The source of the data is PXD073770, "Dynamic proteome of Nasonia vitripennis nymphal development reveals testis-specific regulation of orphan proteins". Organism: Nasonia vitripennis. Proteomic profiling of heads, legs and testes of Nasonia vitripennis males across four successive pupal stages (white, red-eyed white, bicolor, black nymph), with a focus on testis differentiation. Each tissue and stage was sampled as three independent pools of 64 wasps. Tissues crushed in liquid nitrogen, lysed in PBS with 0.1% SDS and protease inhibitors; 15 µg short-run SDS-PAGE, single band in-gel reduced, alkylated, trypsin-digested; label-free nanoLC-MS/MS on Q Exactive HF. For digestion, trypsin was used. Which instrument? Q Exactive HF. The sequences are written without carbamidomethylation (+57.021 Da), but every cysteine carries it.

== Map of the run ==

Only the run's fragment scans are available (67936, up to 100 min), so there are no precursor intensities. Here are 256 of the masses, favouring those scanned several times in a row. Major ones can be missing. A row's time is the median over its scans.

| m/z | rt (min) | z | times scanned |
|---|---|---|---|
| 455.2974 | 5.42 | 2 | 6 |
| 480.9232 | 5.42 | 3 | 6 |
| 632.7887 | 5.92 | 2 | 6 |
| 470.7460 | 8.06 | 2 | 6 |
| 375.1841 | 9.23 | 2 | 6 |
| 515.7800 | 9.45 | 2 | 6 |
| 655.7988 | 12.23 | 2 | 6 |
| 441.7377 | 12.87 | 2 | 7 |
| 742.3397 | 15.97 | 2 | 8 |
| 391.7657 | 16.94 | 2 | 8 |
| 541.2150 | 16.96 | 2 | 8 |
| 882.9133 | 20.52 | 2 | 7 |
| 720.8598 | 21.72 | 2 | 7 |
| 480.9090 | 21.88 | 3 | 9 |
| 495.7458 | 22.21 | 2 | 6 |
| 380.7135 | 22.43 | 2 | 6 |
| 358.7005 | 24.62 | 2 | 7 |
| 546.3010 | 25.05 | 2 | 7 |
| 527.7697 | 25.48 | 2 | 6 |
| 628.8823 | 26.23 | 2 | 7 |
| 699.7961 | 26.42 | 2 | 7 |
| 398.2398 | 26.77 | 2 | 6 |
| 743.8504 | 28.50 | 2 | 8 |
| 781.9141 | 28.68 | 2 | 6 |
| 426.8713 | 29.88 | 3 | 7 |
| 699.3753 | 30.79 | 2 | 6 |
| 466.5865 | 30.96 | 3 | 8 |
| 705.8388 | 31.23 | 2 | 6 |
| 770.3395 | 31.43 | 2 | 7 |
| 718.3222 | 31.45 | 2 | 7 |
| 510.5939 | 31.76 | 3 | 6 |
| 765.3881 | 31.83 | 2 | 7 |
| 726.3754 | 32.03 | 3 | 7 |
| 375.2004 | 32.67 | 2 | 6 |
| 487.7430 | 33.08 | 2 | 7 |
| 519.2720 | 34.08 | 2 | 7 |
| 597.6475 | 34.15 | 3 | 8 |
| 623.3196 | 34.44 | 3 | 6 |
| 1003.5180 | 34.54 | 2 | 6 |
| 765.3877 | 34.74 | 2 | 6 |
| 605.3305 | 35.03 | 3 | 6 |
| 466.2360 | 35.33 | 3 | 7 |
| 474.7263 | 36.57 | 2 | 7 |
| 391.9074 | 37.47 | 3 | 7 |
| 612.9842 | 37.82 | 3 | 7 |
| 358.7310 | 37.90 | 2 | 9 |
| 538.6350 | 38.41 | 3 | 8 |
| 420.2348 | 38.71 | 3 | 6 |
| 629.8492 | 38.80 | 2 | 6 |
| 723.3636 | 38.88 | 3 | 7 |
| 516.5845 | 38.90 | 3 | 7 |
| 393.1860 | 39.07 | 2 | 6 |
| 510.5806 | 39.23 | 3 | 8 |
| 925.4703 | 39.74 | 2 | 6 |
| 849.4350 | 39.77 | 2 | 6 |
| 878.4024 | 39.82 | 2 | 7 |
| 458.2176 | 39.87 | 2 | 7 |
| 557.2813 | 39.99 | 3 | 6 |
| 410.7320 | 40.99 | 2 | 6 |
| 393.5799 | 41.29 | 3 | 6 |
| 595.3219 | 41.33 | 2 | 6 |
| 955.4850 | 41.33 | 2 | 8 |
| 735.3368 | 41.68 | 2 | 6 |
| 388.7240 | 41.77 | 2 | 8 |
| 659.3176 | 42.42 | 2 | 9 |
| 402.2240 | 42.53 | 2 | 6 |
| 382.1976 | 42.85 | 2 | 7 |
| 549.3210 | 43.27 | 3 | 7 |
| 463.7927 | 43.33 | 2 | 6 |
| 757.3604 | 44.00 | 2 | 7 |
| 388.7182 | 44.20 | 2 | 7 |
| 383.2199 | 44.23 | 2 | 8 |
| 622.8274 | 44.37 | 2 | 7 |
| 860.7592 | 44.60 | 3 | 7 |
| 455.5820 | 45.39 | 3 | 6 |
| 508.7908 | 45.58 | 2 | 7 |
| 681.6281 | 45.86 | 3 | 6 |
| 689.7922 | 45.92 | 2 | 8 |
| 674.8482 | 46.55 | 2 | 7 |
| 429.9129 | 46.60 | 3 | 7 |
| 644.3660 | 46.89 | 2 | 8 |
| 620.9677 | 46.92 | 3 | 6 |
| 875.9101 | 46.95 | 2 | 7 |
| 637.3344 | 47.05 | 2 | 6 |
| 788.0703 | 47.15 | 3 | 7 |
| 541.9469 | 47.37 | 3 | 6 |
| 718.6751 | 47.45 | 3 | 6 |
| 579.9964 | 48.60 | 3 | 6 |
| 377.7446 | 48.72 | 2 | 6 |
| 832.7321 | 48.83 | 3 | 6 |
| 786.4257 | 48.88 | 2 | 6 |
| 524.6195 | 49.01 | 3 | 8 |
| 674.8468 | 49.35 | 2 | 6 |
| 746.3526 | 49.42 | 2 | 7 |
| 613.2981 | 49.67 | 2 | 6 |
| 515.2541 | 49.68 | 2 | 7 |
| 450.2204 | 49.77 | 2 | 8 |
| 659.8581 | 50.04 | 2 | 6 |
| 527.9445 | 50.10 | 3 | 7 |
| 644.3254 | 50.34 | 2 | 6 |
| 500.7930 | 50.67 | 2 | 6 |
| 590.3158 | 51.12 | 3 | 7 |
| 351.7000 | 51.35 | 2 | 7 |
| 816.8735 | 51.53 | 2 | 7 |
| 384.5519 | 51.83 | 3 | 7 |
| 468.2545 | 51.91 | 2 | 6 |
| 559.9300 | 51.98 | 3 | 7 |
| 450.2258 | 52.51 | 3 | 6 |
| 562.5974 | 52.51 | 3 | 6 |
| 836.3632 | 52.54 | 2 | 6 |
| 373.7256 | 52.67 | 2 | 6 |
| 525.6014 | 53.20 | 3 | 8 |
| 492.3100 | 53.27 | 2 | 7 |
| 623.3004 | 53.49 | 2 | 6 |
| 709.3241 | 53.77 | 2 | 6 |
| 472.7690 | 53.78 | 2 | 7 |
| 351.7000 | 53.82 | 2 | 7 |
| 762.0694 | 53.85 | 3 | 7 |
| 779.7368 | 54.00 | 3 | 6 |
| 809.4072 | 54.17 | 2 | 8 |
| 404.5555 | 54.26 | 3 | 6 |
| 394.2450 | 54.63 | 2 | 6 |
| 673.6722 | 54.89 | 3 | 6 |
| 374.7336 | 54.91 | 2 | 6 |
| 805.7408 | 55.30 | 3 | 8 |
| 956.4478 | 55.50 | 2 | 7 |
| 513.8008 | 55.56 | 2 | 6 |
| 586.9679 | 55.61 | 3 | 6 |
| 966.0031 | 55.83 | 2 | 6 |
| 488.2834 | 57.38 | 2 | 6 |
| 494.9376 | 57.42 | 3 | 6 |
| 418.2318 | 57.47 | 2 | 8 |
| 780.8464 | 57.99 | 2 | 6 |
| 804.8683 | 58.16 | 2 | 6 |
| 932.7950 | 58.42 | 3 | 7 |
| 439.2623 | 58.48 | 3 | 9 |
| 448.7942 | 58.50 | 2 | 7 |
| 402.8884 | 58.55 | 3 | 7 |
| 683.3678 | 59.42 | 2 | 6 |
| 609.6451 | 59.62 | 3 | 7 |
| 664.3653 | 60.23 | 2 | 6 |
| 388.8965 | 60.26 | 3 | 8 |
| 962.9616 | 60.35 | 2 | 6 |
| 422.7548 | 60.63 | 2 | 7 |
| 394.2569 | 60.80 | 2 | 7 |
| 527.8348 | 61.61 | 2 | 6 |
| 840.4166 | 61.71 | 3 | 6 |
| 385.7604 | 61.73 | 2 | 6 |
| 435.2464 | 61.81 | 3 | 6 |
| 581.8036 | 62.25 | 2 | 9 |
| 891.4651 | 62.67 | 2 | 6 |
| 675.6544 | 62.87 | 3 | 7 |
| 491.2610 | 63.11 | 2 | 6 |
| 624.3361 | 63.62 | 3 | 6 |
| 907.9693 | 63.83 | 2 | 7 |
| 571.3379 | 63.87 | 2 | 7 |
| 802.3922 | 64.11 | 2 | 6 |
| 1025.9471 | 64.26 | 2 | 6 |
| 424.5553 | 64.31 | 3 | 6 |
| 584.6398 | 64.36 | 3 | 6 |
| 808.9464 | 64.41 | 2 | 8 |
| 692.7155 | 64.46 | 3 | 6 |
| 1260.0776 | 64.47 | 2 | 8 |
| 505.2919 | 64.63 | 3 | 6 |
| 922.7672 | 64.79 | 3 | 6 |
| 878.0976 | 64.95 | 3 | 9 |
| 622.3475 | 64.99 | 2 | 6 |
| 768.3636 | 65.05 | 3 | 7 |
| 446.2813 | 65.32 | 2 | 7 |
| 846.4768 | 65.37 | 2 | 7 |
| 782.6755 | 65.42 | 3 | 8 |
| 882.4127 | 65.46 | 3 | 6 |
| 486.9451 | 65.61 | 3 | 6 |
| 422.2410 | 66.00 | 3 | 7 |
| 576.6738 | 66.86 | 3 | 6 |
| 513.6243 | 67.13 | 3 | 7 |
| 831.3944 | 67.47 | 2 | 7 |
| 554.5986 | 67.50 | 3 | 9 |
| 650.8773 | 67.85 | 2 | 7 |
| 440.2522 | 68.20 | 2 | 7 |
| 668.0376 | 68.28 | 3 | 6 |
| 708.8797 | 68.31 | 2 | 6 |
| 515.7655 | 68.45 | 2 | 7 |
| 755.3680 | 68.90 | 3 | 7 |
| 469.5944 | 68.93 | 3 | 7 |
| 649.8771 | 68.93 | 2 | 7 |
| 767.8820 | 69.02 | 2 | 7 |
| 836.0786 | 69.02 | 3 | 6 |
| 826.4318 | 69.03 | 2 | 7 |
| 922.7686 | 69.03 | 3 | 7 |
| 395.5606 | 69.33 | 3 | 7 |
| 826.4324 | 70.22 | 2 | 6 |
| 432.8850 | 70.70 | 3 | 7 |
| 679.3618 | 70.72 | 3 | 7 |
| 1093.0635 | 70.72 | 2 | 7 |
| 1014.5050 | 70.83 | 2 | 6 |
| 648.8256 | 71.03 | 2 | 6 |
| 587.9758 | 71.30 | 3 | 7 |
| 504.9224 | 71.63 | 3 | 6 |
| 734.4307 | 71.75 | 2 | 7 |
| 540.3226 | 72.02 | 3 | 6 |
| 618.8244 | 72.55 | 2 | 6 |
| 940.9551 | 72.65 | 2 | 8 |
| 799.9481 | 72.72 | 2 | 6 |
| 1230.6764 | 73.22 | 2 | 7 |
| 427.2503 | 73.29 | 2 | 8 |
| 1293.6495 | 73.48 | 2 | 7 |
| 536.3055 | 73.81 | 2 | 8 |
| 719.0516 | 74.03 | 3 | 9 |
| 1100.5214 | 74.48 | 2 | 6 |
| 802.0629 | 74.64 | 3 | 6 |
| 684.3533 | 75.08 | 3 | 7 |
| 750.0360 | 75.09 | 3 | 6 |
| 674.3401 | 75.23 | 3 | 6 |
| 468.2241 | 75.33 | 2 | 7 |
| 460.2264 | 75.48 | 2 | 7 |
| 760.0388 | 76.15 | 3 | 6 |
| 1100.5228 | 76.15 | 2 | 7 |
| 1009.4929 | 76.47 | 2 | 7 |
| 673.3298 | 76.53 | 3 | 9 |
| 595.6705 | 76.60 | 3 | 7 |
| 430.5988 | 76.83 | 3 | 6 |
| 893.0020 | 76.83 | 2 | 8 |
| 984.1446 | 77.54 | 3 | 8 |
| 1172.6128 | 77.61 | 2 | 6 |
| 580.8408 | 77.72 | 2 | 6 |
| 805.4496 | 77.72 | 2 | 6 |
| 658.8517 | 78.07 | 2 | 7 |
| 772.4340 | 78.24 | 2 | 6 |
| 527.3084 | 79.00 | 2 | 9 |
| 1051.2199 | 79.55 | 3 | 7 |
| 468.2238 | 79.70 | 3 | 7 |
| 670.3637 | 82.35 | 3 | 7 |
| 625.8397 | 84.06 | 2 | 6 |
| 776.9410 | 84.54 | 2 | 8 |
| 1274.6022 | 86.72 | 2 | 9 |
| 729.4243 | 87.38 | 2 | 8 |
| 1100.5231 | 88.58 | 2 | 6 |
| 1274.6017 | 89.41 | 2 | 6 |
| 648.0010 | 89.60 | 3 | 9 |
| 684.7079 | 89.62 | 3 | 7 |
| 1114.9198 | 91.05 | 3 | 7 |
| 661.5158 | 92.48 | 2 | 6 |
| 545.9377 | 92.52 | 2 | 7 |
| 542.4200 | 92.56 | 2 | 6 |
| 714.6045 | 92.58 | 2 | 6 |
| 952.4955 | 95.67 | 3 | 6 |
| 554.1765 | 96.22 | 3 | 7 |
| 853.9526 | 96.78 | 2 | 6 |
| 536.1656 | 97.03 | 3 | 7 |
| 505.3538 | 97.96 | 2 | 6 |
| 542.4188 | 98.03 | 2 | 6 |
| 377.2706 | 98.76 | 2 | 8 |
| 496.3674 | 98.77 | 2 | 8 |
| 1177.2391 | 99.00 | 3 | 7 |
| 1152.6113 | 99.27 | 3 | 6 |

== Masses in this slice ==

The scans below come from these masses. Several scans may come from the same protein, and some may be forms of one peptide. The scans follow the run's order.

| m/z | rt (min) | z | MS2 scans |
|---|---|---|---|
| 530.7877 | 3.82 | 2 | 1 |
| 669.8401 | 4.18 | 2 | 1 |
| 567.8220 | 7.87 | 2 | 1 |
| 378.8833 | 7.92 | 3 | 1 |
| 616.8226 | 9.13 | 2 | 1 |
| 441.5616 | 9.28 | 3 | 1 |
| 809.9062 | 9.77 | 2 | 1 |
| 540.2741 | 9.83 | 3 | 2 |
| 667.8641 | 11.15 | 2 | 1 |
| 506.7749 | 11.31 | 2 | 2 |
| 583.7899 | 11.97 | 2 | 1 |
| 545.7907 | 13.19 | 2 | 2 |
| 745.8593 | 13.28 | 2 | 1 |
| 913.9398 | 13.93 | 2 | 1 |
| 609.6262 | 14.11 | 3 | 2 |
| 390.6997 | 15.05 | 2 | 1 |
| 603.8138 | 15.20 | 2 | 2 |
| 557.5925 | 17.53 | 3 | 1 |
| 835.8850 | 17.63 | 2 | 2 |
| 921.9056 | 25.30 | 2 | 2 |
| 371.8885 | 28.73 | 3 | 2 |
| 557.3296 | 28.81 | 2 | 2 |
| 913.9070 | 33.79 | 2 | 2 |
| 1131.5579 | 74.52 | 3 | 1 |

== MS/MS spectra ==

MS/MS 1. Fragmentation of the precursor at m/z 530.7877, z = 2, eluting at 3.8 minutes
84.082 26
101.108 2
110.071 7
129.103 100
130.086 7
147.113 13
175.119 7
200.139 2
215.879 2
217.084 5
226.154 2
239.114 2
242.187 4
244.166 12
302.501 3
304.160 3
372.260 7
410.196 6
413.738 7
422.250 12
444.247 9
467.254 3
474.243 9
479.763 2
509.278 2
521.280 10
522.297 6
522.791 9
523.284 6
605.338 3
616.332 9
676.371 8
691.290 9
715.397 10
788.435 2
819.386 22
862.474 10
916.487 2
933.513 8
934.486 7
First choice: TDKVEDKPK as its M+1 isotope (prob. 0.99)
From: non-specific serine/threonine protein kinase (A0A7M7T6N7)
Interpreted peaks: 84.08 is immonium K-NH3 | 101.11 is immonium K | 129.10 is y(1)-H2O+ | 130.09 is y(1)-NH3+ | 147.11 is y(1)+ | 217.08 is b(2)+ | 226.15 is y(2)-H2O+ | 244.17 is y(2)+ | 372.26 is y(3)+ | 413.74 is y(7)-NH3++ | 422.25 is y(7)++ | 444.25 is b(4)+ | 479.76 is y(8)++ | 521.28 is precursor-H2O++ | 616.33 is y(5)+ | 715.40 is y(6)+

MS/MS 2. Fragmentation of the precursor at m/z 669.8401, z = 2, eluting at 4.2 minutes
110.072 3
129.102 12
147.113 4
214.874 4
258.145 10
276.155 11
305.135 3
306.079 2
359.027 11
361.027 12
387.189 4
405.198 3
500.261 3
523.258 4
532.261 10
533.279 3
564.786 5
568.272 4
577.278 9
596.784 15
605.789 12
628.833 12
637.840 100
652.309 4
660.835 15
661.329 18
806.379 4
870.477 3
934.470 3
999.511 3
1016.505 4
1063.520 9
First choice: RSSIM(+15.99)SQKEEK (prob. 0.90)
From: non-specific serine/threonine protein kinase (A0A7M7T6N7)
Interpreted peaks: 129.10 is y(1)-H2O+ | 147.11 is y(1)+ | 258.15 is y(2)-H2O+ | 276.16 is y(2)+ | 387.19 is y(3)-H2O+ | 405.20 is y(3)+ | 523.26 is b(9)-H2O++ | 532.26 is b(9)++ | 596.78 is b(10)++ | 637.84 is precursor-CH4SO++ | 660.84 is precursor-H2O++ | 661.33 is precursor-NH3++ | 806.38 is b(7)+ | 870.48 is b(8)-CH4SO+ | 934.47 is b(8)+ | 1063.52 is b(9)+

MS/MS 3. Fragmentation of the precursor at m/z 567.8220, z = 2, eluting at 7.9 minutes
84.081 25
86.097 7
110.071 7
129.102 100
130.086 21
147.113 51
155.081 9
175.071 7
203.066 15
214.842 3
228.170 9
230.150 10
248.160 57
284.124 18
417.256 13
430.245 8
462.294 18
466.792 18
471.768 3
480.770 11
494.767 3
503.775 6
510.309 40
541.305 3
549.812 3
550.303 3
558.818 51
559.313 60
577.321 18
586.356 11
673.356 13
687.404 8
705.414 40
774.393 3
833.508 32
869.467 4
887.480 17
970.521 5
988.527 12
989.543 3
First choice: DSVKKDTITK (prob. 0.99)
From: non-specific serine/threonine protein kinase (A0A7M7T6N7)
Interpreted peaks: 84.08 is immonium K-NH3 | 86.10 is immonium L/I | 129.10 is y(1)-H2O+ | 130.09 is y(1)-NH3+ | 147.11 is y(1)+ | 175.07 is a(2)+ | 203.07 is b(2)+ | 228.17 is int. VK | 230.15 is y(2)-H2O+ | 248.16 is y(2)+ | 284.12 is b(3)-H2O+ | 417.26 is y(7)++ | 462.29 is y(4)+ | 466.79 is y(8)++ | 494.77 is b(9)++ | 510.31 is y(9)++ | 541.31 is b(5)-NH3+ | 558.82 is precursor-H2O++ | 559.31 is precursor-NH3++ | 577.32 is y(5)+ | 673.36 is b(6)+ | 687.40 is y(6)-H2O+ | 705.41 is y(6)+ | 774.39 is b(7)+ | 833.51 is y(7)+ | 869.47 is b(8)-H2O+ | 887.48 is b(8)+ | 970.52 is b(9)-H2O+ | 988.53 is b(9)+

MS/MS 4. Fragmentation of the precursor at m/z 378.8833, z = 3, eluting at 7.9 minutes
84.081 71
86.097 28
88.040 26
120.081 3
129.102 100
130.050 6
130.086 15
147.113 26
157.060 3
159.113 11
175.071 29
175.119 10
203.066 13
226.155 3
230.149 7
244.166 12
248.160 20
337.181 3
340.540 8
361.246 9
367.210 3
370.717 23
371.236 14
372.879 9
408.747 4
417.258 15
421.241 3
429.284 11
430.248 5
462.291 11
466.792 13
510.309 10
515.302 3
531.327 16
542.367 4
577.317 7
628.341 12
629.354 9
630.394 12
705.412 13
Same neutral mass as scan 3, in a different charge state and at about the same time. The peaks in common include scan 3's y(1)+, y(2)+, y(4)+, y(5)+, y(6)+, y(7)++, y(8)++ and y(9)++.
First choice: DSVKKDTITK (prob. 0.99)
From: non-specific serine/threonine protein kinase (A0A7M7T6N7)
Interpreted peaks: 84.08 is immonium K-NH3 | 86.10 is immonium L/I | 88.04 is a(1)+ | 129.10 is y(1)-H2O+ | 130.09 is y(1)-NH3+ | 147.11 is y(1)+ | 175.07 is a(2)+ | 203.07 is b(2)+ | 230.15 is y(2)-H2O+ | 248.16 is y(2)+ | 337.18 is b(6)++ | 340.54 is y(9)+++ | 361.25 is y(3)+ | 372.88 is precursor-H2O+++ | 408.75 is y(7)-NH3++ | 417.26 is y(7)++ | 462.29 is y(4)+ | 466.79 is y(8)++ | 510.31 is y(9)++ | 577.32 is y(5)+ | 705.41 is y(6)+

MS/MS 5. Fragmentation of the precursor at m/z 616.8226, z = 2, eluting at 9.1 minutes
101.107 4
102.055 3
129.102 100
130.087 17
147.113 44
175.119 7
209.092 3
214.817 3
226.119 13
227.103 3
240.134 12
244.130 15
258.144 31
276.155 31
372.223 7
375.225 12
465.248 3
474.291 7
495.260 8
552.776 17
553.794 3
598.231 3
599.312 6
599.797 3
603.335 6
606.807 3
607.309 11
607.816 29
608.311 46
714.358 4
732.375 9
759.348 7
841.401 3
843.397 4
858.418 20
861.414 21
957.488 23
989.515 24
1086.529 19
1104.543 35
First choice: KDKEEEVVEK (prob. 0.99)
From: non-specific serine/threonine protein kinase (A0A7M7T6N7)
Interpreted peaks: 101.11 is a(1)+ | 102.06 is immonium E | 129.10 is y(1)-H2O+ | 130.09 is y(1)-NH3+ | 147.11 is y(1)+ | 226.12 is b(2)-H2O+ | 227.10 is b(2)-NH3+ | 244.13 is b(2)+ | 258.14 is y(2)-H2O+ | 276.16 is y(2)+ | 372.22 is b(3)+ | 375.23 is y(3)+ | 474.29 is y(4)+ | 495.26 is y(8)++ | 552.78 is y(9)++ | 603.34 is y(5)+ | 607.82 is precursor-H2O++ | 608.31 is precursor-NH3++ | 714.36 is y(6)-H2O+ | 732.38 is y(6)+ | 759.35 is b(6)+ | 858.42 is b(7)+ | 861.41 is y(7)+ | 957.49 is b(8)+ | 989.52 is y(8)+ | 1086.53 is b(9)+ | 1104.54 is y(9)+

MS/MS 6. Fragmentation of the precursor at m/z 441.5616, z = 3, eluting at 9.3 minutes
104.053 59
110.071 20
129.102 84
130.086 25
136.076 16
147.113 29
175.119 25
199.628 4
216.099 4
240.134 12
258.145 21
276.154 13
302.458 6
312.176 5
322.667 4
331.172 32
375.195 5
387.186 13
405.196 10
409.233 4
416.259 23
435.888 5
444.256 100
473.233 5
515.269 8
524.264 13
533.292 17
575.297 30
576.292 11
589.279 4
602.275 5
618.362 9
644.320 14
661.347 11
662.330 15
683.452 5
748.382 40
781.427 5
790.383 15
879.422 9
Relative to scan 2, the neutral mass is about 16.00 Da lighter. The peaks in common include scan 2's y(1)+, y(2)+ and y(3)+. Moved by the same mass, divided by the ion's charge: scan 2's b(7)+ to 790.38, b(9)++ to 524.26.
First choice: RSSIMSQKEEK (prob. 0.99)
From: non-specific serine/threonine protein kinase (A0A7M7T6N7)
Interpreted peaks: 104.05 is immonium M | 129.10 is y(1)-H2O+ | 130.09 is y(1)-NH3+ | 147.11 is y(1)+ | 216.10 is int. SQ | 258.15 is y(2)-H2O+ | 276.15 is y(2)+ | 322.67 is b(6)-H2O++ | 331.17 is b(3)+ | 387.19 is y(3)-H2O+ | 405.20 is y(3)+ | 416.26 is a(4)+ | 435.89 is precursor-NH3+++ | 444.26 is b(4)+ | 473.23 is int. SQKE | 524.26 is b(9)++ | 533.29 is y(4)+ | 575.30 is b(5)+ | 644.32 is b(6)-H2O+ | 661.35 is y(5)+ | 662.33 is b(6)+ | 748.38 is y(6)+ | 790.38 is b(7)+ | 879.42 is y(7)+

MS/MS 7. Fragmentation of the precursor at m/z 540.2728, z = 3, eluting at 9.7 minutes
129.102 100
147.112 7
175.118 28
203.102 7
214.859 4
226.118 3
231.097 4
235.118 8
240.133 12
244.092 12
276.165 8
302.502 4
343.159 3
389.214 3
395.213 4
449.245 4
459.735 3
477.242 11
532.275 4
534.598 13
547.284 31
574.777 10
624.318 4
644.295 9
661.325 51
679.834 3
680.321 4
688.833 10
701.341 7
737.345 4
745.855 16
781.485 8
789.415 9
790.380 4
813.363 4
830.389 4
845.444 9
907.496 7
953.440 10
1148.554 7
First choice: KNEVTEEKNGTVDR (prob. 0.99)
From: non-specific serine/threonine protein kinase (A0A7M7T6N7)
Interpreted peaks: 175.12 is y(1)+ | 203.10 is int. TE-CO | 226.12 is b(2)-NH3+ | 231.10 is int. TE | 244.09 is int. NE | 343.16 is int. NEV | 389.21 is y(3)+ | 395.21 is y(7)++ | 459.74 is y(8)++ | 534.60 is precursor-NH3+++ | 547.28 is y(5)+ | 574.78 is y(10)++ | 624.32 is y(11)++ | 644.30 is y(6)-NH3+ | 661.33 is y(6)+ | 679.83 is y(12)-H2O++ | 680.32 is y(12)-NH3++ | 688.83 is y(12)++ | 701.34 is b(6)+ | 737.35 is y(13)-NH3++ | 745.86 is y(13)++ | 789.42 is y(7)+ | 813.36 is b(7)-NH3+ | 830.39 is b(7)+ | 1148.55 is y(10)+

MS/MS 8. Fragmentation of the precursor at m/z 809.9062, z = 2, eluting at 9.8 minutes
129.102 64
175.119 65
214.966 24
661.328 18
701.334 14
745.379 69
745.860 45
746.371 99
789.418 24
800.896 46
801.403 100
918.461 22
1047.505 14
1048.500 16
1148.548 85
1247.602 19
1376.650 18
The same neutral mass as scan 7, in a different charge state and at about the same time. Shared peaks include that scan's b(6)+, y(1)+, y(6)+, y(7)+, y(10)+ and y(13)++.
First choice: KNEVTEEKNGTVDR (prob. 0.99)
From: non-specific serine/threonine protein kinase (A0A7M7T6N7)
Interpreted peaks: 175.12 is y(1)+ | 661.33 is y(6)+ | 701.33 is b(6)+ | 745.86 is y(13)++ | 789.42 is y(7)+ | 800.90 is precursor-H2O++ | 801.40 is precursor-NH3++ | 918.46 is y(8)+ | 1047.51 is y(9)+ | 1048.50 is y(9)+ isotope | 1148.55 is y(10)+ | 1247.60 is y(11)+ | 1376.65 is y(12)+

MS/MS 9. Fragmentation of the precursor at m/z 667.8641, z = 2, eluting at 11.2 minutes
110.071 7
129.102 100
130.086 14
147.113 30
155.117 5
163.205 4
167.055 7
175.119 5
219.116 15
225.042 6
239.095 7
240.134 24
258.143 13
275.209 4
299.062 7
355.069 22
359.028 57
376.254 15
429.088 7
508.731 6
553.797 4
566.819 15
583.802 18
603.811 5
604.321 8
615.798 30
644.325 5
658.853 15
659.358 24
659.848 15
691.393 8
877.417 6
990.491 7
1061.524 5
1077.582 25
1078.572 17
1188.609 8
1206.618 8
First choice: KESAEVISDTKK (prob. 0.99)
From: non-specific serine/threonine protein kinase (A0A7M7T6N7)
Interpreted peaks: 129.10 is y(1)-H2O+ | 130.09 is y(1)-NH3+ | 147.11 is y(1)+ | 240.13 is b(2)-H2O+ | 258.14 is b(2)+ | 275.21 is y(2)+ | 376.25 is y(3)+ | 603.81 is y(11)++ | 644.33 is b(6)+ | 658.85 is precursor-H2O++ | 659.36 is precursor-NH3++ | 691.39 is y(6)+ | 1077.58 is y(10)+ | 1188.61 is b(11)+ | 1206.62 is y(11)+

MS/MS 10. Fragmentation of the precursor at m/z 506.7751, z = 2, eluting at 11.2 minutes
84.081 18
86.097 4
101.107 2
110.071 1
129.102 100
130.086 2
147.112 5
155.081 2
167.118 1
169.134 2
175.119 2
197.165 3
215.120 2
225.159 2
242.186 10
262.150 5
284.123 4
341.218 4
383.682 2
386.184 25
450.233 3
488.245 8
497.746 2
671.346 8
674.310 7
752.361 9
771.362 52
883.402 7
First choice: LKPGEPESR (prob. 0.99)
From: non-specific serine/threonine protein kinase (A0A7M7T6N7)
Interpreted peaks: 84.08 is immonium K-NH3 | 86.10 is immonium L/I | 101.11 is immonium K | 155.08 is int. PG | 175.12 is y(1)+ | 225.16 is b(2)-NH3+ | 242.19 is b(2)+ | 262.15 is y(2)+ | 284.12 is int. PGE | 386.18 is y(7)++ | 450.23 is y(8)++ | 488.25 is y(4)+ | 674.31 is y(6)+ | 771.36 is y(7)+

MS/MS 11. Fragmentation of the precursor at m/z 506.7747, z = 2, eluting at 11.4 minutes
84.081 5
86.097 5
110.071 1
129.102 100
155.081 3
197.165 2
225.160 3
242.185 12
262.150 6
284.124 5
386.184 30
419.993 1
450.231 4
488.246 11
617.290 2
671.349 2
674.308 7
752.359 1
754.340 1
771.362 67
Same precursor as scan 10 and at about the same time. Recurring here: scan 10's b(2)+, y(2)+, y(4)+, y(6)+, y(7)+, y(7)++ and y(8)++.
First choice: LKPGEPESR (prob. 0.99)
From: non-specific serine/threonine protein kinase (A0A7M7T6N7)
Interpreted peaks: 84.08 is immonium K-NH3 | 86.10 is immonium L/I | 155.08 is int. PG | 225.16 is b(2)-NH3+ | 242.19 is b(2)+ | 262.15 is y(2)+ | 284.12 is int. PGE | 386.18 is y(7)++ | 450.23 is y(8)++ | 488.25 is y(4)+ | 617.29 is y(5)+ | 674.31 is y(6)+ | 754.34 is y(7)-NH3+ | 771.36 is y(7)+

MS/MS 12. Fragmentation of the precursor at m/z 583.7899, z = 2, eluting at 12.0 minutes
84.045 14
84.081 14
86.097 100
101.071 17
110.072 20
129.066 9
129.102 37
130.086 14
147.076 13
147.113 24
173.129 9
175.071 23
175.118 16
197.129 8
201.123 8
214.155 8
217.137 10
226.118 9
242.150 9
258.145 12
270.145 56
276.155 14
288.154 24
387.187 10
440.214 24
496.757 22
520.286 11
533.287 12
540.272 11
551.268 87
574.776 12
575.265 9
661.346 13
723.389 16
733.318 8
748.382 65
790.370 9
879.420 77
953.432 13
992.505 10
Compared with scan 6, the neutral mass is about 156.10 Da lighter. Shared peaks include that scan's y(1)+, y(2)+, y(4)+, y(5)+, y(6)+ and y(7)+. Moved by the same mass: scan 6's b(3)+ to 175.07 (b(2)+ here), b(4)+ to 288.15 (b(3)+ here).
First choice: SSIMSQKEEK (prob. 0.99)
From: non-specific serine/threonine protein kinase (A0A7M7T6N7)
Interpreted peaks: 84.05 is immonium E-H2O | 84.08 is immonium K-NH3 | 86.10 is immonium L/I | 101.07 is immonium Q | 129.10 is y(1)-H2O+ | 130.09 is y(1)-NH3+ | 147.08 is a(2)+ | 147.11 is y(1)+ | 173.13 is int. SI-CO | 175.07 is b(2)+ | 201.12 is int. SI | 258.15 is y(2)-H2O+ | 270.15 is b(3)-H2O+ | 276.16 is y(2)+ | 288.15 is b(3)+ | 387.19 is y(3)-H2O+ | 440.21 is y(7)++ | 496.76 is y(8)++ | 533.29 is y(4)+ | 540.27 is y(9)++ | 661.35 is y(5)+ | 748.38 is y(6)+ | 879.42 is y(7)+ | 992.51 is y(8)+

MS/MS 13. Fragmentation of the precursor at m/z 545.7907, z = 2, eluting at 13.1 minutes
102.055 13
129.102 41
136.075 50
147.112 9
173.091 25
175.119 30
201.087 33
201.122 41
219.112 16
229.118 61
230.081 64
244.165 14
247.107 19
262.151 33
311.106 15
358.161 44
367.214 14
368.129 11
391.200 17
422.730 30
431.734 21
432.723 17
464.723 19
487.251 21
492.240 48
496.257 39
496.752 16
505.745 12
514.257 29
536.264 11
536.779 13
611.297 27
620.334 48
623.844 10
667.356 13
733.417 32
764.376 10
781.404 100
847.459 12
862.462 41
First choice: VEELKTESR (prob. 0.99)
From: non-specific serine/threonine protein kinase (A0A7M7T6N7)
Interpreted peaks: 102.06 is immonium E | 175.12 is y(1)+ | 201.12 is a(2)+ | 229.12 is b(2)+ | 262.15 is y(2)+ | 358.16 is b(3)+ | 367.21 is y(6)++ | 422.73 is y(7)-H2O++ | 431.73 is y(7)++ | 487.25 is y(8)-H2O++ | 492.24 is y(4)+ | 496.26 is y(8)++ | 536.78 is precursor-H2O++ | 620.33 is y(5)+ | 733.42 is y(6)+ | 862.46 is y(7)+

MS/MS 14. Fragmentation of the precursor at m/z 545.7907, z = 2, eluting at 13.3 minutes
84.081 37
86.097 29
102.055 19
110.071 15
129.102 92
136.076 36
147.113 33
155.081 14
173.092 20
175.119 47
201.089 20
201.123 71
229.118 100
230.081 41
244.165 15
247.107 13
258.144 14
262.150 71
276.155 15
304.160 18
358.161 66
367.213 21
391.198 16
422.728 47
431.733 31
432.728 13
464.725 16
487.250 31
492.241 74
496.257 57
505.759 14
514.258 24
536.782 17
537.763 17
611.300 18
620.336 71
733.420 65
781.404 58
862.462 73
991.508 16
The same precursor as scan 13 and at about the same time. Shared peaks include that scan's y(2)+, y(4)+, y(5)+, y(6)+, y(6)++, y(7)+, y(7)++ and y(8)++.
First choice: VEELKTESR (prob. 0.99)
From: non-specific serine/threonine protein kinase (A0A7M7T6N7)
Interpreted peaks: 84.08 is immonium K-NH3 | 86.10 is immonium L/I | 102.06 is immonium E | 175.12 is y(1)+ | 201.12 is a(2)+ | 229.12 is b(2)+ | 262.15 is y(2)+ | 358.16 is b(3)+ | 367.21 is y(6)++ | 422.73 is y(7)-H2O++ | 431.73 is y(7)++ | 487.25 is y(8)-H2O++ | 492.24 is y(4)+ | 496.26 is y(8)++ | 536.78 is precursor-H2O++ | 620.34 is y(5)+ | 733.42 is y(6)+ | 862.46 is y(7)+ | 991.51 is y(8)+

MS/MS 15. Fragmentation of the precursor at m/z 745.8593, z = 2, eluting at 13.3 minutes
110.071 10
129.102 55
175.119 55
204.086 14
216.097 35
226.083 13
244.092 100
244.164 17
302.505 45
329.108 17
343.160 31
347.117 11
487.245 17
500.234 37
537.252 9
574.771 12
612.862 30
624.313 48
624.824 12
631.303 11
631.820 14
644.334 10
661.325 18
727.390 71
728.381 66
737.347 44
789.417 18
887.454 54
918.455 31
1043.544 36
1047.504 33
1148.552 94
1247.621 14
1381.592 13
Compared with scan 7, this peptide measures about 128.09 Da lighter. Recurring here: scan 7's y(1)+, y(6)+, y(7)+, y(10)+ and y(11)++.
First choice: NEVTEEKNGTVDR (prob. 0.99)
From: non-specific serine/threonine protein kinase (A0A7M7T6N7)
Interpreted peaks: 175.12 is y(1)+ | 216.10 is a(2)+ | 226.08 is b(2)-H2O+ | 244.09 is b(2)+ | 343.16 is b(3)+ | 624.31 is y(11)++ | 661.33 is y(6)+ | 737.35 is precursor-NH3++ | 789.42 is y(7)+ | 918.46 is y(8)+ | 1047.50 is y(9)+ | 1148.55 is y(10)+ | 1247.62 is y(11)+

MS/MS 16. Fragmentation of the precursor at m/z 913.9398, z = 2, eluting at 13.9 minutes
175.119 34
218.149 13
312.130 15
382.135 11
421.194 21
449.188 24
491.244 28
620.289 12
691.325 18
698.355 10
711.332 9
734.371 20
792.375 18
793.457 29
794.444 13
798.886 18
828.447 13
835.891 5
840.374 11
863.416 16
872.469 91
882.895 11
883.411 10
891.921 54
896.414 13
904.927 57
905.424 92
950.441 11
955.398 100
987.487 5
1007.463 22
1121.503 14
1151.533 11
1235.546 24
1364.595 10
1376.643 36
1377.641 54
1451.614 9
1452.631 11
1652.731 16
First choice: TEETIHEDGTGTPQRR (prob. 0.90)
From: non-specific serine/threonine protein kinase (A0A7M7T6N7)
Interpreted peaks: 175.12 is y(1)+ | 382.14 is int. HED | 711.33 is b(6)+ | 734.37 is y(13)++ | 798.89 is y(14)++ | 840.37 is b(7)+ | 863.42 is y(15)++ | 872.47 is y(8)+ | 904.93 is precursor-H2O++ | 905.42 is precursor-NH3++ | 955.40 is b(8)+ | 987.49 is y(9)+ | 1652.73 is b(15)+
Further peaks fit a co-eluting peptide: VSSTSENNGSATAESADAK [z=2] - 218.15 is y(2)+ | 491.24 is y(5)+ | 620.29 is y(6)+ | 691.33 is y(7)+ | 792.38 is y(8)+ | 950.44 is y(10)+ | 1007.46 is y(11)+ | 1121.50 is y(12)+ | 1235.55 is y(13)+ | 1364.60 is y(14)+ | 1451.61 is y(15)+

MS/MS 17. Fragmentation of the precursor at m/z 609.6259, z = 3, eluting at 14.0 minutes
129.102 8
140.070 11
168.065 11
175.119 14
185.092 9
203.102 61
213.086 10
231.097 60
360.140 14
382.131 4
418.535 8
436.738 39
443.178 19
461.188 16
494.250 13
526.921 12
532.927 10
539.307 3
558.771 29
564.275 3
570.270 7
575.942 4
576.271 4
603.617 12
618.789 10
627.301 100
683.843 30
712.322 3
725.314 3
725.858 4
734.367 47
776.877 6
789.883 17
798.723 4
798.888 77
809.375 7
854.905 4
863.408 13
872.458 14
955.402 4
The same neutral mass as scan 16, in a different charge state and at about the same time. The peaks in common include scan 16's b(8)+, y(1)+, y(8)+, y(13)++, y(14)++ and y(15)++.
First choice: TEETIHEDGTGTPQRR (prob. 0.99)
From: non-specific serine/threonine protein kinase (A0A7M7T6N7)
Interpreted peaks: 175.12 is y(1)+ | 203.10 is a(2)+ | 213.09 is b(2)-H2O+ | 231.10 is b(2)+ | 360.14 is b(3)+ | 436.74 is y(8)++ | 443.18 is b(4)-H2O+ | 461.19 is b(4)+ | 494.25 is y(9)++ | 532.93 is y(14)+++ | 539.31 is y(4)-NH3+ | 558.77 is y(10)++ | 575.94 is y(15)+++ | 576.27 is y(15)+++ isotope | 603.62 is precursor-H2O+++ | 618.79 is y(11)-NH3++ | 627.30 is y(11)++ | 683.84 is y(12)++ | 725.86 is y(13)-NH3++ | 734.37 is y(13)++ | 789.88 is y(14)-H2O++ | 798.89 is y(14)++ | 863.41 is y(15)++ | 872.46 is y(8)+ | 955.40 is b(8)+

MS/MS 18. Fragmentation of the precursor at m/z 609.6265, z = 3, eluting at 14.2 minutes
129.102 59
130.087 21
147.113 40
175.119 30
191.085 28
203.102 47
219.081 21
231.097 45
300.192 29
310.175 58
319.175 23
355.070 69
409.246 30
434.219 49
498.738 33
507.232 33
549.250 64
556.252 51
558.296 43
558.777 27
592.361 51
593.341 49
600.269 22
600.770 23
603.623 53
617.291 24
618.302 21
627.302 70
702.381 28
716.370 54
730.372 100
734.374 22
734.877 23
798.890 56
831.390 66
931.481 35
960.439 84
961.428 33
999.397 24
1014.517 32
The same precursor as scan 17 and at about the same time. Shared peaks include that scan's b(2)+, y(1)+, y(10)++, y(11)++, y(13)++ and y(14)++.
First choice: TEETIHEDGTGTPQRR (prob. 0.90)
From: non-specific serine/threonine protein kinase (A0A7M7T6N7)
Interpreted peaks: 175.12 is y(1)+ | 203.10 is a(2)+ | 231.10 is b(2)+ | 558.78 is y(10)++ | 603.62 is precursor-H2O+++ | 618.30 is y(11)-H2O++ | 627.30 is y(11)++ | 734.37 is y(13)++ | 734.88 is y(13)++ isotope | 798.89 is y(14)++

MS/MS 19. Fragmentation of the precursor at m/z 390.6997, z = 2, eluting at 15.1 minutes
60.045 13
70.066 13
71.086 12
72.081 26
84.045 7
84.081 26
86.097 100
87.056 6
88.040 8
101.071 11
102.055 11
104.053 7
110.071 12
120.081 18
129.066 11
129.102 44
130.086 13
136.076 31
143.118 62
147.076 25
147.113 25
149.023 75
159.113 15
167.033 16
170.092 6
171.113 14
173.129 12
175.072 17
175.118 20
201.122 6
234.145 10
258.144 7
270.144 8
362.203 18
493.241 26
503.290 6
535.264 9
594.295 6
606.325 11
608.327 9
Compared with scan 12, this peptide measures about 386.18 Da lighter. The peaks in common include that scan's b(2)+ and y(1)+. Shifted by that mass: scan 12's y(6)+ to 362.20 (y(3)+ here), y(7)+ to 493.24 (y(4)+ here), y(8)+ to 606.33 (y(5)+ here).
First choice: SSIMSQK (prob. 0.99)
From: non-specific serine/threonine protein kinase (A0A7M7T6N7)
Interpreted peaks: 60.05 is a(1)+ | 84.05 is immonium Q-NH3 | 84.08 is immonium K-NH3 | 86.10 is immonium L/I | 101.07 is immonium Q | 104.05 is immonium M | 129.10 is y(1)-H2O+ | 130.09 is y(1)-NH3+ | 147.08 is a(2)+ | 147.11 is y(1)+ | 175.07 is b(2)+ | 258.14 is y(2)-NH3+ | 270.14 is b(3)-H2O+ | 362.20 is y(3)+ | 493.24 is y(4)+ | 606.33 is y(5)+

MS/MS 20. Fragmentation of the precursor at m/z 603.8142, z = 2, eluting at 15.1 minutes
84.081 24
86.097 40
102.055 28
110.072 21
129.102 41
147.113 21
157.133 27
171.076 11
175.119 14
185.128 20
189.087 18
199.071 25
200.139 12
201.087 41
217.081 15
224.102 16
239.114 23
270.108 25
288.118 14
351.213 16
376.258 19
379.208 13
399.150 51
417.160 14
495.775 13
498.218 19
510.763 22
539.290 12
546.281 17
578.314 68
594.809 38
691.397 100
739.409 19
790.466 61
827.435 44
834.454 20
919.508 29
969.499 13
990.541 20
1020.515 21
Compared with scan 9, this peptide measures about 128.10 Da lighter. Recurring here: scan 9's y(1)+, y(3)+ and y(6)+.
First choice: ESAEVISDTKK (prob. 0.99)
From: non-specific serine/threonine protein kinase (A0A7M7T6N7)
Interpreted peaks: 84.08 is immonium K-NH3 | 86.10 is immonium L/I | 102.06 is a(1)+ | 129.10 is y(1)-H2O+ | 147.11 is y(1)+ | 189.09 is a(2)+ | 199.07 is b(2)-H2O+ | 201.09 is int. AE | 217.08 is b(2)+ | 270.11 is b(3)-H2O+ | 288.12 is b(3)+ | 376.26 is y(3)+ | 399.15 is b(4)-H2O+ | 417.16 is b(4)+ | 495.78 is y(9)++ | 498.22 is b(5)-H2O+ | 539.29 is y(10)++ | 578.31 is y(5)+ | 594.81 is precursor-H2O++ | 691.40 is y(6)+ | 790.47 is y(7)+ | 919.51 is y(8)+ | 990.54 is y(9)+

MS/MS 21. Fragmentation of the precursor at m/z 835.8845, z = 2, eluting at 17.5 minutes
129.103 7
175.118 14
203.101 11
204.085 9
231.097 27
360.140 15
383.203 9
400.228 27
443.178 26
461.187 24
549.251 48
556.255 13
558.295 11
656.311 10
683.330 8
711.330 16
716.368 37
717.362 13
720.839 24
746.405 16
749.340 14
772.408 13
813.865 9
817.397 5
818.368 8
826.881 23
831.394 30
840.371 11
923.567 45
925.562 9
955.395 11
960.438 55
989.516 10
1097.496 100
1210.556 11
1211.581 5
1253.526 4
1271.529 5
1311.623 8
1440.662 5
Against scan 17, the neutral mass is about 156.10 Da lighter. Recurring here: that scan's b(2)+, b(3)+, b(4)+, b(8)+ and y(1)+. Shifted by that mass, divided by the ion's charge: that scan's y(8)+ to 716.37 (y(7)+ here), y(11)++ to 549.25 (y(10)++ here), y(13)++ to 656.31 (y(12)++ here), y(14)++ to 720.84 (y(13)++ here).
First choice: TEETIHEDGTGTPQR (prob. 0.99)
From: non-specific serine/threonine protein kinase (A0A7M7T6N7)
Interpreted peaks: 175.12 is y(1)+ | 203.10 is a(2)+ | 231.10 is b(2)+ | 360.14 is b(3)+ | 383.20 is y(3)-NH3+ | 400.23 is y(3)+ | 443.18 is b(4)-H2O+ | 461.19 is b(4)+ | 549.25 is y(10)++ | 556.26 is b(5)-H2O+ | 558.30 is y(5)+ | 656.31 is y(12)++ | 683.33 is a(6)+ | 711.33 is b(6)+ | 716.37 is y(7)+ | 720.84 is y(13)++ | 826.88 is precursor-H2O++ | 831.39 is y(8)+ | 840.37 is b(7)+ | 955.40 is b(8)+ | 960.44 is y(9)+ | 1097.50 is y(10)+ | 1253.53 is b(12)-H2O+ | 1271.53 is b(12)+ | 1311.62 is y(12)+ | 1440.66 is y(13)+

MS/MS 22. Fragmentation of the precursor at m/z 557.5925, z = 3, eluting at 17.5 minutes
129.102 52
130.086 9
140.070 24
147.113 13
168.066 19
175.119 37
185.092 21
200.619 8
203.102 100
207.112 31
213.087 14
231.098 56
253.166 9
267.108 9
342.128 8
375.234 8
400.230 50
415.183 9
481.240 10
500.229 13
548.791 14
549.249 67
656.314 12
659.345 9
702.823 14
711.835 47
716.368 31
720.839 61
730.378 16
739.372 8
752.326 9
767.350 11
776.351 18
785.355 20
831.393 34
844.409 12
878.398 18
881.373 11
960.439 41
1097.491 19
The same neutral mass as scan 21, in a different charge state and at about the same time. The peaks in common include scan 21's y(3)+, y(7)+, y(8)+, y(9)+, y(10)+, y(10)++, y(12)++ and y(13)++.
First choice: TEETIHEDGTGTPQR (prob. 0.99)
From: non-specific serine/threonine protein kinase (A0A7M7T6N7)
Interpreted peaks: 175.12 is y(1)+ | 200.62 is y(3)++ | 203.10 is a(2)+ | 213.09 is b(2)-H2O+ | 231.10 is b(2)+ | 267.11 is int. HE | 342.13 is b(3)-H2O+ | 400.23 is y(3)+ | 481.24 is int. ETIH | 549.25 is y(10)++ | 656.31 is y(12)++ | 659.35 is y(6)+ | 711.84 is y(13)-H2O++ | 716.37 is y(7)+ | 720.84 is y(13)++ | 776.35 is y(14)-H2O++ | 785.36 is y(14)++ | 831.39 is y(8)+ | 960.44 is y(9)+ | 1097.49 is y(10)+

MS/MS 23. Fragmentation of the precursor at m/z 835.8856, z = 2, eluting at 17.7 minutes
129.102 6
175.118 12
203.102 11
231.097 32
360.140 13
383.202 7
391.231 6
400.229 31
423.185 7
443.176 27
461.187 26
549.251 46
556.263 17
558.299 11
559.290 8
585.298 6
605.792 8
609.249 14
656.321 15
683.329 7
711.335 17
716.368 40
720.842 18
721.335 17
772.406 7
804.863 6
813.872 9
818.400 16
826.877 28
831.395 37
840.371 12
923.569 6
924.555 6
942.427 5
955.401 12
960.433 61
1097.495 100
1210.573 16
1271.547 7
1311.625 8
Same neutral mass as scan 22, at another charge and at about the same time. Recurring here: scan 22's y(3)+, y(7)+, y(8)+, y(9)+, y(10)+, y(10)++, y(12)++ and y(13)++.
First choice: TEETIHEDGTGTPQR (prob. 0.99)
From: non-specific serine/threonine protein kinase (A0A7M7T6N7)
Interpreted peaks: 175.12 is y(1)+ | 203.10 is a(2)+ | 231.10 is b(2)+ | 360.14 is b(3)+ | 383.20 is y(3)-NH3+ | 400.23 is y(3)+ | 443.18 is b(4)-H2O+ | 461.19 is b(4)+ | 549.25 is y(10)++ | 556.26 is b(5)-H2O+ | 558.30 is y(5)+ | 605.79 is y(11)++ | 656.32 is y(12)++ | 711.34 is b(6)+ | 716.37 is y(7)+ | 720.84 is y(13)++ | 826.88 is precursor-H2O++ | 831.40 is y(8)+ | 840.37 is b(7)+ | 942.43 is y(9)-H2O+ | 955.40 is b(8)+ | 960.43 is y(9)+ | 1097.50 is y(10)+ | 1210.57 is y(11)+ | 1271.55 is b(12)+ | 1311.63 is y(12)+

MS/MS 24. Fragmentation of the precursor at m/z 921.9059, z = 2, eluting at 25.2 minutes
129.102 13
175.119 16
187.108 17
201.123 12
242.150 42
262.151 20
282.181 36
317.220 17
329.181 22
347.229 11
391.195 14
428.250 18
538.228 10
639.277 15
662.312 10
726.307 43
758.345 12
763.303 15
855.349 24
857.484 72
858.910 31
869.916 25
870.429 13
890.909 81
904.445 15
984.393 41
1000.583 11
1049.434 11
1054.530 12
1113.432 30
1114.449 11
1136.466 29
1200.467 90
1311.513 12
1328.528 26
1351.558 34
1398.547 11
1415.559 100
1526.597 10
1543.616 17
First choice: VSIQSQSEEESTM(+15.99)ESR (prob. 0.99)
From: non-specific serine/threonine protein kinase (A0A7M7T6N7)
Interpreted peaks: 175.12 is y(1)+ | 187.11 is b(2)+ | 201.12 is int. SI | 242.15 is int. IQ | 262.15 is y(2)+ | 282.18 is b(3)-H2O+ | 329.18 is int. SIQ | 391.20 is y(3)+ | 428.25 is b(4)+ | 538.23 is y(4)+ | 639.28 is y(5)+ | 662.31 is y(6)-CH4SO+ | 726.31 is y(6)+ | 763.30 is y(13)-H2O++ | 855.35 is y(7)+ | 984.39 is y(8)+ | 1049.43 is y(9)-CH4SO+ | 1113.43 is y(9)+ | 1136.47 is y(10)-CH4SO+ | 1200.47 is y(10)+ | 1328.53 is y(11)+ | 1351.56 is y(12)-CH4SO+ | 1415.56 is y(12)+ | 1526.60 is y(13)-NH3+ | 1543.62 is y(13)+

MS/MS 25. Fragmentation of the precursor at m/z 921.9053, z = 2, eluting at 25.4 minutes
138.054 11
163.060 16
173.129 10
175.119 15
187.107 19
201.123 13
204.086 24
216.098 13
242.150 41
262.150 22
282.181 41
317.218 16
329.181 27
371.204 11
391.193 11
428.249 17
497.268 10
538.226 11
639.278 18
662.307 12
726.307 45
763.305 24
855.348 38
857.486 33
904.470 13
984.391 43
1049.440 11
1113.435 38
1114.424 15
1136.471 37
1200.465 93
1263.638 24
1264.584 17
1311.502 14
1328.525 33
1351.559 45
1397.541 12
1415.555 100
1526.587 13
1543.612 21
The same precursor as scan 24 and at about the same time. The peaks in common include scan 24's y(6)+, y(7)+, y(8)+, y(9)+, y(10)+, y(11)+, y(12)+ and y(13)+.
First choice: VSIQSQSEEESTM(+15.99)ESR (prob. 0.99)
From: non-specific serine/threonine protein kinase (A0A7M7T6N7)
Interpreted peaks: 173.13 is int. SI-CO | 175.12 is y(1)+ | 187.11 is b(2)+ | 201.12 is int. SI | 216.10 is int. QS | 242.15 is int. IQ | 262.15 is y(2)+ | 282.18 is b(3)-H2O+ | 329.18 is int. SIQ | 391.19 is y(3)+ | 428.25 is b(4)+ | 497.27 is b(5)-H2O+ | 538.23 is y(4)+ | 639.28 is y(5)+ | 662.31 is y(6)-CH4SO+ | 726.31 is y(6)+ | 763.31 is y(13)-H2O++ | 855.35 is y(7)+ | 984.39 is y(8)+ | 1049.44 is y(9)-CH4SO+ | 1113.44 is y(9)+ | 1136.47 is y(10)-CH4SO+ | 1200.47 is y(10)+ | 1311.50 is y(11)-NH3+ | 1328.53 is y(11)+ | 1351.56 is y(12)-CH4SO+ | 1397.54 is y(12)-H2O+ | 1415.56 is y(12)+ | 1526.59 is y(13)-NH3+ | 1543.61 is y(13)+

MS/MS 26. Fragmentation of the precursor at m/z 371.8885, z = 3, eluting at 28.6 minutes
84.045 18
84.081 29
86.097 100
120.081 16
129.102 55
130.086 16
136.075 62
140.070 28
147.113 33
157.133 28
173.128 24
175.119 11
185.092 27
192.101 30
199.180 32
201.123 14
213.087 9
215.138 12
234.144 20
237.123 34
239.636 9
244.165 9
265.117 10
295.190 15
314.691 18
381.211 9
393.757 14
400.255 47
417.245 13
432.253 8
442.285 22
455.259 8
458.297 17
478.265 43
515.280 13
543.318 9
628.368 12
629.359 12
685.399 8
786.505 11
First choice: ETPSLKPTLK (prob. 0.90)
From: non-specific serine/threonine protein kinase (A0A7M7T6N7)
Interpreted peaks: 84.05 is immonium E-H2O | 84.08 is immonium K-NH3 | 86.10 is immonium L/I | 129.10 is y(1)-H2O+ | 130.09 is y(1)-NH3+ | 147.11 is y(1)+ | 213.09 is b(2)-H2O+ | 295.19 is y(8)+++ | 393.76 is y(7)++ | 442.29 is y(8)++ | 458.30 is y(4)+ | 786.51 is y(7)+

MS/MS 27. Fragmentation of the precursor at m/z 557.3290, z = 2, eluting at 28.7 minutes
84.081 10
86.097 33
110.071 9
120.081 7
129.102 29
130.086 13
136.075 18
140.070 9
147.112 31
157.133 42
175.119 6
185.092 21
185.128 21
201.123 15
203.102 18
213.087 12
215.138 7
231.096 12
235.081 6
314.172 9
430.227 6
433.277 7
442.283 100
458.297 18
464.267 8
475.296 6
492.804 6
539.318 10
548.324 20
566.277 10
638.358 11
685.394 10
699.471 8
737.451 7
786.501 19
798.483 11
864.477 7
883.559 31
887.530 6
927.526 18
The same neutral mass as scan 26, at another charge and at about the same time. The peaks in common include that scan's y(1)+, y(4)+, y(7)+ and y(8)++.
First choice: ETPSLKPTLK (prob. 0.99)
From: non-specific serine/threonine protein kinase (A0A7M7T6N7)
Interpreted peaks: 84.08 is immonium K-NH3 | 86.10 is immonium L/I | 129.10 is y(1)-H2O+ | 130.09 is y(1)-NH3+ | 147.11 is y(1)+ | 185.09 is int. PS | 201.12 is int. SL | 203.10 is a(2)+ | 213.09 is b(2)-H2O+ | 215.14 is int. TL | 231.10 is b(2)+ | 433.28 is y(8)-H2O++ | 442.28 is y(8)++ | 458.30 is y(4)+ | 492.80 is y(9)++ | 548.32 is precursor-H2O++ | 638.36 is b(6)-H2O+ | 699.47 is y(6)+ | 786.50 is y(7)+ | 883.56 is y(8)+

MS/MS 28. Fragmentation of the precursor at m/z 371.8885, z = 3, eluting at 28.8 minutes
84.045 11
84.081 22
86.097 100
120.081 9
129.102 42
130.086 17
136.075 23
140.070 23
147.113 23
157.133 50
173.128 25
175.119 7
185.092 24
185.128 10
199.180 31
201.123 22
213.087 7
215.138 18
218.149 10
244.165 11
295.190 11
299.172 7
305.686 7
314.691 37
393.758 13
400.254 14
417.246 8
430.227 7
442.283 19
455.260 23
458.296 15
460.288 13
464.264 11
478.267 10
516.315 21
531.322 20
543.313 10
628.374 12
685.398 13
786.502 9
Same precursor as scan 26 and at about the same time. Shared peaks include that scan's y(1)+, y(4)+, y(7)+, y(7)++, y(8)++ and y(8)+++.
First choice: ETPSLKPTLK (prob. 0.90)
From: non-specific serine/threonine protein kinase (A0A7M7T6N7)
Interpreted peaks: 84.05 is immonium E-H2O | 84.08 is immonium K-NH3 | 86.10 is immonium L/I | 129.10 is y(1)-H2O+ | 130.09 is y(1)-NH3+ | 147.11 is y(1)+ | 213.09 is b(2)-H2O+ | 295.19 is y(8)+++ | 393.76 is y(7)++ | 442.28 is y(8)++ | 458.30 is y(4)+ | 786.50 is y(7)+

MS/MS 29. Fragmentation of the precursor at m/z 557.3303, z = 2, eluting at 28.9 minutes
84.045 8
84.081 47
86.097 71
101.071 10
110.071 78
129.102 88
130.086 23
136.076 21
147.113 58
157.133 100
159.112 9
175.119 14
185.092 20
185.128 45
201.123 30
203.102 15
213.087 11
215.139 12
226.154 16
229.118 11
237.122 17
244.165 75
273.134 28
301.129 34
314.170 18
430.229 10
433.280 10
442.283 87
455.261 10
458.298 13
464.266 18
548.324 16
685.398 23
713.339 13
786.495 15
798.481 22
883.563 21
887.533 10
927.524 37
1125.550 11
The same neutral mass as scan 26, at another charge and at about the same time. Shared peaks include scan 26's y(1)+, y(4)+, y(7)+ and y(8)++.
First choice: ETPSLKPTLK (prob. 0.90)
From: non-specific serine/threonine protein kinase (A0A7M7T6N7)
Interpreted peaks: 84.05 is immonium E-H2O | 84.08 is immonium K-NH3 | 86.10 is immonium L/I | 129.10 is y(1)-H2O+ | 130.09 is y(1)-NH3+ | 147.11 is y(1)+ | 203.10 is a(2)+ | 213.09 is b(2)-H2O+ | 433.28 is y(8)-H2O++ | 442.28 is y(8)++ | 458.30 is y(4)+ | 548.32 is precursor-H2O++ | 786.50 is y(7)+ | 883.56 is y(8)+

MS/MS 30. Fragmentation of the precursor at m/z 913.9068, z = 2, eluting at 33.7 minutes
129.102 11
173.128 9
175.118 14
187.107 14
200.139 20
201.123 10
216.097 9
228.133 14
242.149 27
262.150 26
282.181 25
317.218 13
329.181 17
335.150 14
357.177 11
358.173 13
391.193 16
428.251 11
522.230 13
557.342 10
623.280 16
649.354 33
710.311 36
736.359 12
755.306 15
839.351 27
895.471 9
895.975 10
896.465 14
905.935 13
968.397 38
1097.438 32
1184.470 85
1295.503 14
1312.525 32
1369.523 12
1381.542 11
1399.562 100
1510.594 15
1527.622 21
Against scan 25, the neutral mass is about 16.00 Da lighter. Shared peaks include that scan's b(2)+, b(4)+, y(1)+, y(2)+ and y(3)+. Shifted by that mass: that scan's y(4)+ to 522.23, y(5)+ to 623.28, y(6)+ to 710.31, y(7)+ to 839.35, y(8)+ to 968.40.
First choice: VSIQSQSEEESTMESR (prob. 0.99)
From: non-specific serine/threonine protein kinase (A0A7M7T6N7)
Interpreted peaks: 173.13 is int. SI-CO | 175.12 is y(1)+ | 187.11 is b(2)+ | 201.12 is int. SI | 216.10 is int. QS | 242.15 is int. IQ | 262.15 is y(2)+ | 282.18 is b(3)-H2O+ | 329.18 is int. SIQ | 391.19 is y(3)+ | 428.25 is b(4)+ | 522.23 is y(4)+ | 623.28 is y(5)+ | 710.31 is y(6)+ | 755.31 is y(13)-H2O++ | 839.35 is y(7)+ | 968.40 is y(8)+ | 1097.44 is y(9)+ | 1184.47 is y(10)+ | 1295.50 is y(11)-NH3+ | 1312.53 is y(11)+ | 1381.54 is y(12)-H2O+ | 1399.56 is y(12)+ | 1510.59 is y(13)-NH3+ | 1527.62 is y(13)+

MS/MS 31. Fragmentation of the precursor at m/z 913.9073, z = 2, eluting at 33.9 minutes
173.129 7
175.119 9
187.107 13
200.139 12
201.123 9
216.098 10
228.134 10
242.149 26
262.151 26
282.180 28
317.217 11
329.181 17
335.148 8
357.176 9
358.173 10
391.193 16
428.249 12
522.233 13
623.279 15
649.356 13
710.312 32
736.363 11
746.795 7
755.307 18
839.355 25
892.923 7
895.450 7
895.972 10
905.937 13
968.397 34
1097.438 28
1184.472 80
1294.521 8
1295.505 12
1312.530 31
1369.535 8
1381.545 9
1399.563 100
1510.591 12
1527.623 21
Same precursor as scan 30 and at about the same time. Shared peaks include scan 30's y(6)+, y(7)+, y(8)+, y(9)+, y(10)+, y(11)+, y(12)+ and y(13)+.
First choice: VSIQSQSEEESTMESR (prob. 0.99)
From: non-specific serine/threonine protein kinase (A0A7M7T6N7)
Interpreted peaks: 173.13 is int. SI-CO | 175.12 is y(1)+ | 187.11 is b(2)+ | 201.12 is int. SI | 216.10 is int. QS | 242.15 is int. IQ | 262.15 is y(2)+ | 282.18 is b(3)-H2O+ | 329.18 is int. SIQ | 391.19 is y(3)+ | 428.25 is b(4)+ | 522.23 is y(4)+ | 623.28 is y(5)+ | 710.31 is y(6)+ | 755.31 is y(13)-H2O++ | 839.36 is y(7)+ | 968.40 is y(8)+ | 1097.44 is y(9)+ | 1184.47 is y(10)+ | 1294.52 is y(11)-H2O+ | 1295.51 is y(11)-NH3+ | 1312.53 is y(11)+ | 1381.55 is y(12)-H2O+ | 1399.56 is y(12)+ | 1510.59 is y(13)-NH3+ | 1527.62 is y(13)+

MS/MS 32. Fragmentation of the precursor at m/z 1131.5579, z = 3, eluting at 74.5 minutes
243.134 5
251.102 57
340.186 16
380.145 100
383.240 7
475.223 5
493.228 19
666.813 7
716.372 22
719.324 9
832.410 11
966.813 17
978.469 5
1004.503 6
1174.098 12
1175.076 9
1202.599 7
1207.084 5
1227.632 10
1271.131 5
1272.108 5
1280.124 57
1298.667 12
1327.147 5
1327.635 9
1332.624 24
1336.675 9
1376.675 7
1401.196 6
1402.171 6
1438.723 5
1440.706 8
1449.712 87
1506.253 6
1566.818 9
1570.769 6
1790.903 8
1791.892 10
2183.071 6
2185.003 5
First choice: SYELPEIPDYERPVLEKPQEFDFGEHVK as its M+2 isotope (prob. 0.90)
From: non-specific serine/threonine protein kinase (A0A7M7T6N7)
Interpreted peaks: 243.13 is int. EL | 251.10 is b(2)+ | 340.19 is int. ELP | 380.15 is b(3)+ | 383.24 is y(3)+ | 475.22 is b(4)-H2O+ | 493.23 is b(4)+ | 666.81 is y(11)++ | 716.37 is y(6)+ | 719.32 is b(6)+ | 832.41 is b(7)+ | 978.47 is y(8)+ | 1004.50 is y(25)+++ | 1174.10 is y(19)++ | 1207.08 is b(20)++ | 1271.13 is y(21)-H2O++ | 1272.11 is b(21)-NH3++ | 1280.12 is y(21)++ | 1332.62 is y(11)+ | 1336.68 is y(22)++ | 1401.20 is y(23)++ | 1440.71 is y(24)-H2O++ | 1449.71 is y(24)++ | 1506.25 is y(25)++ | 1570.77 is y(26)++

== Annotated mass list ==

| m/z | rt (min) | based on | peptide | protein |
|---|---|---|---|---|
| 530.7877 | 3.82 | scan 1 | TDKVEDKPK as its M+1 isotope | non-specific serine/threonine protein kinase (A0A7M7T6N7) |
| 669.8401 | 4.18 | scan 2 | RSSIM(+15.99)SQKEEK | non-specific serine/threonine protein kinase (A0A7M7T6N7) |
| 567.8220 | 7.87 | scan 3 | DSVKKDTITK | non-specific serine/threonine protein kinase (A0A7M7T6N7) |
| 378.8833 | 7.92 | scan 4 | DSVKKDTITK | non-specific serine/threonine protein kinase (A0A7M7T6N7) |
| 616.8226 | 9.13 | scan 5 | KDKEEEVVEK | non-specific serine/threonine protein kinase (A0A7M7T6N7) |
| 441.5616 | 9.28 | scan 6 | RSSIMSQKEEK | non-specific serine/threonine protein kinase (A0A7M7T6N7) |
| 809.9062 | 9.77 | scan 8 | KNEVTEEKNGTVDR | non-specific serine/threonine protein kinase (A0A7M7T6N7) |
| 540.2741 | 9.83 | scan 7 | KNEVTEEKNGTVDR | non-specific serine/threonine protein kinase (A0A7M7T6N7) |
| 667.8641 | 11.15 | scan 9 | KESAEVISDTKK | non-specific serine/threonine protein kinase (A0A7M7T6N7) |
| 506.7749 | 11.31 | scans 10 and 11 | LKPGEPESR | non-specific serine/threonine protein kinase (A0A7M7T6N7) |
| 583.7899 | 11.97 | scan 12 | SSIMSQKEEK | non-specific serine/threonine protein kinase (A0A7M7T6N7) |
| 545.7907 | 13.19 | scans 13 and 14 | VEELKTESR | non-specific serine/threonine protein kinase (A0A7M7T6N7) |
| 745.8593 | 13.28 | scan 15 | NEVTEEKNGTVDR | non-specific serine/threonine protein kinase (A0A7M7T6N7) |
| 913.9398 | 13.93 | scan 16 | TEETIHEDGTGTPQRR | non-specific serine/threonine protein kinase (A0A7M7T6N7) |
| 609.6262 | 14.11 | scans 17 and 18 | TEETIHEDGTGTPQRR | non-specific serine/threonine protein kinase (A0A7M7T6N7) |
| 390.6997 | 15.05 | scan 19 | SSIMSQK | non-specific serine/threonine protein kinase (A0A7M7T6N7) |
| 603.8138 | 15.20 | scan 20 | ESAEVISDTKK | non-specific serine/threonine protein kinase (A0A7M7T6N7) |
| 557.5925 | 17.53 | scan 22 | TEETIHEDGTGTPQR | non-specific serine/threonine protein kinase (A0A7M7T6N7) |
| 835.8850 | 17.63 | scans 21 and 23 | TEETIHEDGTGTPQR | non-specific serine/threonine protein kinase (A0A7M7T6N7) |
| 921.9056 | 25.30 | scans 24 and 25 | VSIQSQSEEESTM(+15.99)ESR | non-specific serine/threonine protein kinase (A0A7M7T6N7) |
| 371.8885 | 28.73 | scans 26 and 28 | ETPSLKPTLK | non-specific serine/threonine protein kinase (A0A7M7T6N7) |
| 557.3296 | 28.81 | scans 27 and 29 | ETPSLKPTLK | non-specific serine/threonine protein kinase (A0A7M7T6N7) |
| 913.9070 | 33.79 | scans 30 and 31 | VSIQSQSEEESTMESR | non-specific serine/threonine protein kinase (A0A7M7T6N7) |
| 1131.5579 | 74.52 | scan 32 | SYELPEIPDYERPVLEKPQEFDFGEHVK as its M+2 isotope | non-specific serine/threonine protein kinase (A0A7M7T6N7) |

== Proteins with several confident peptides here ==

- Scans 1, 2, 3, 4, 5, 6, 7, 8, 9, 10, 11, 12, 13, 14, 15, 16, 17, 18, 19, 20, 21, 22, 23, 24, 25, 26, 27, 28, 29, 30, 31 and 32: 17 peptides of non-specific serine/threonine protein kinase (A0A7M7T6N7). These scans cover residues 935-944, 980-988, 995-1037, 1062-1073, 1120-1143, 1712-1730, 1740-1748 and 1794-1821 of its 9453 residues.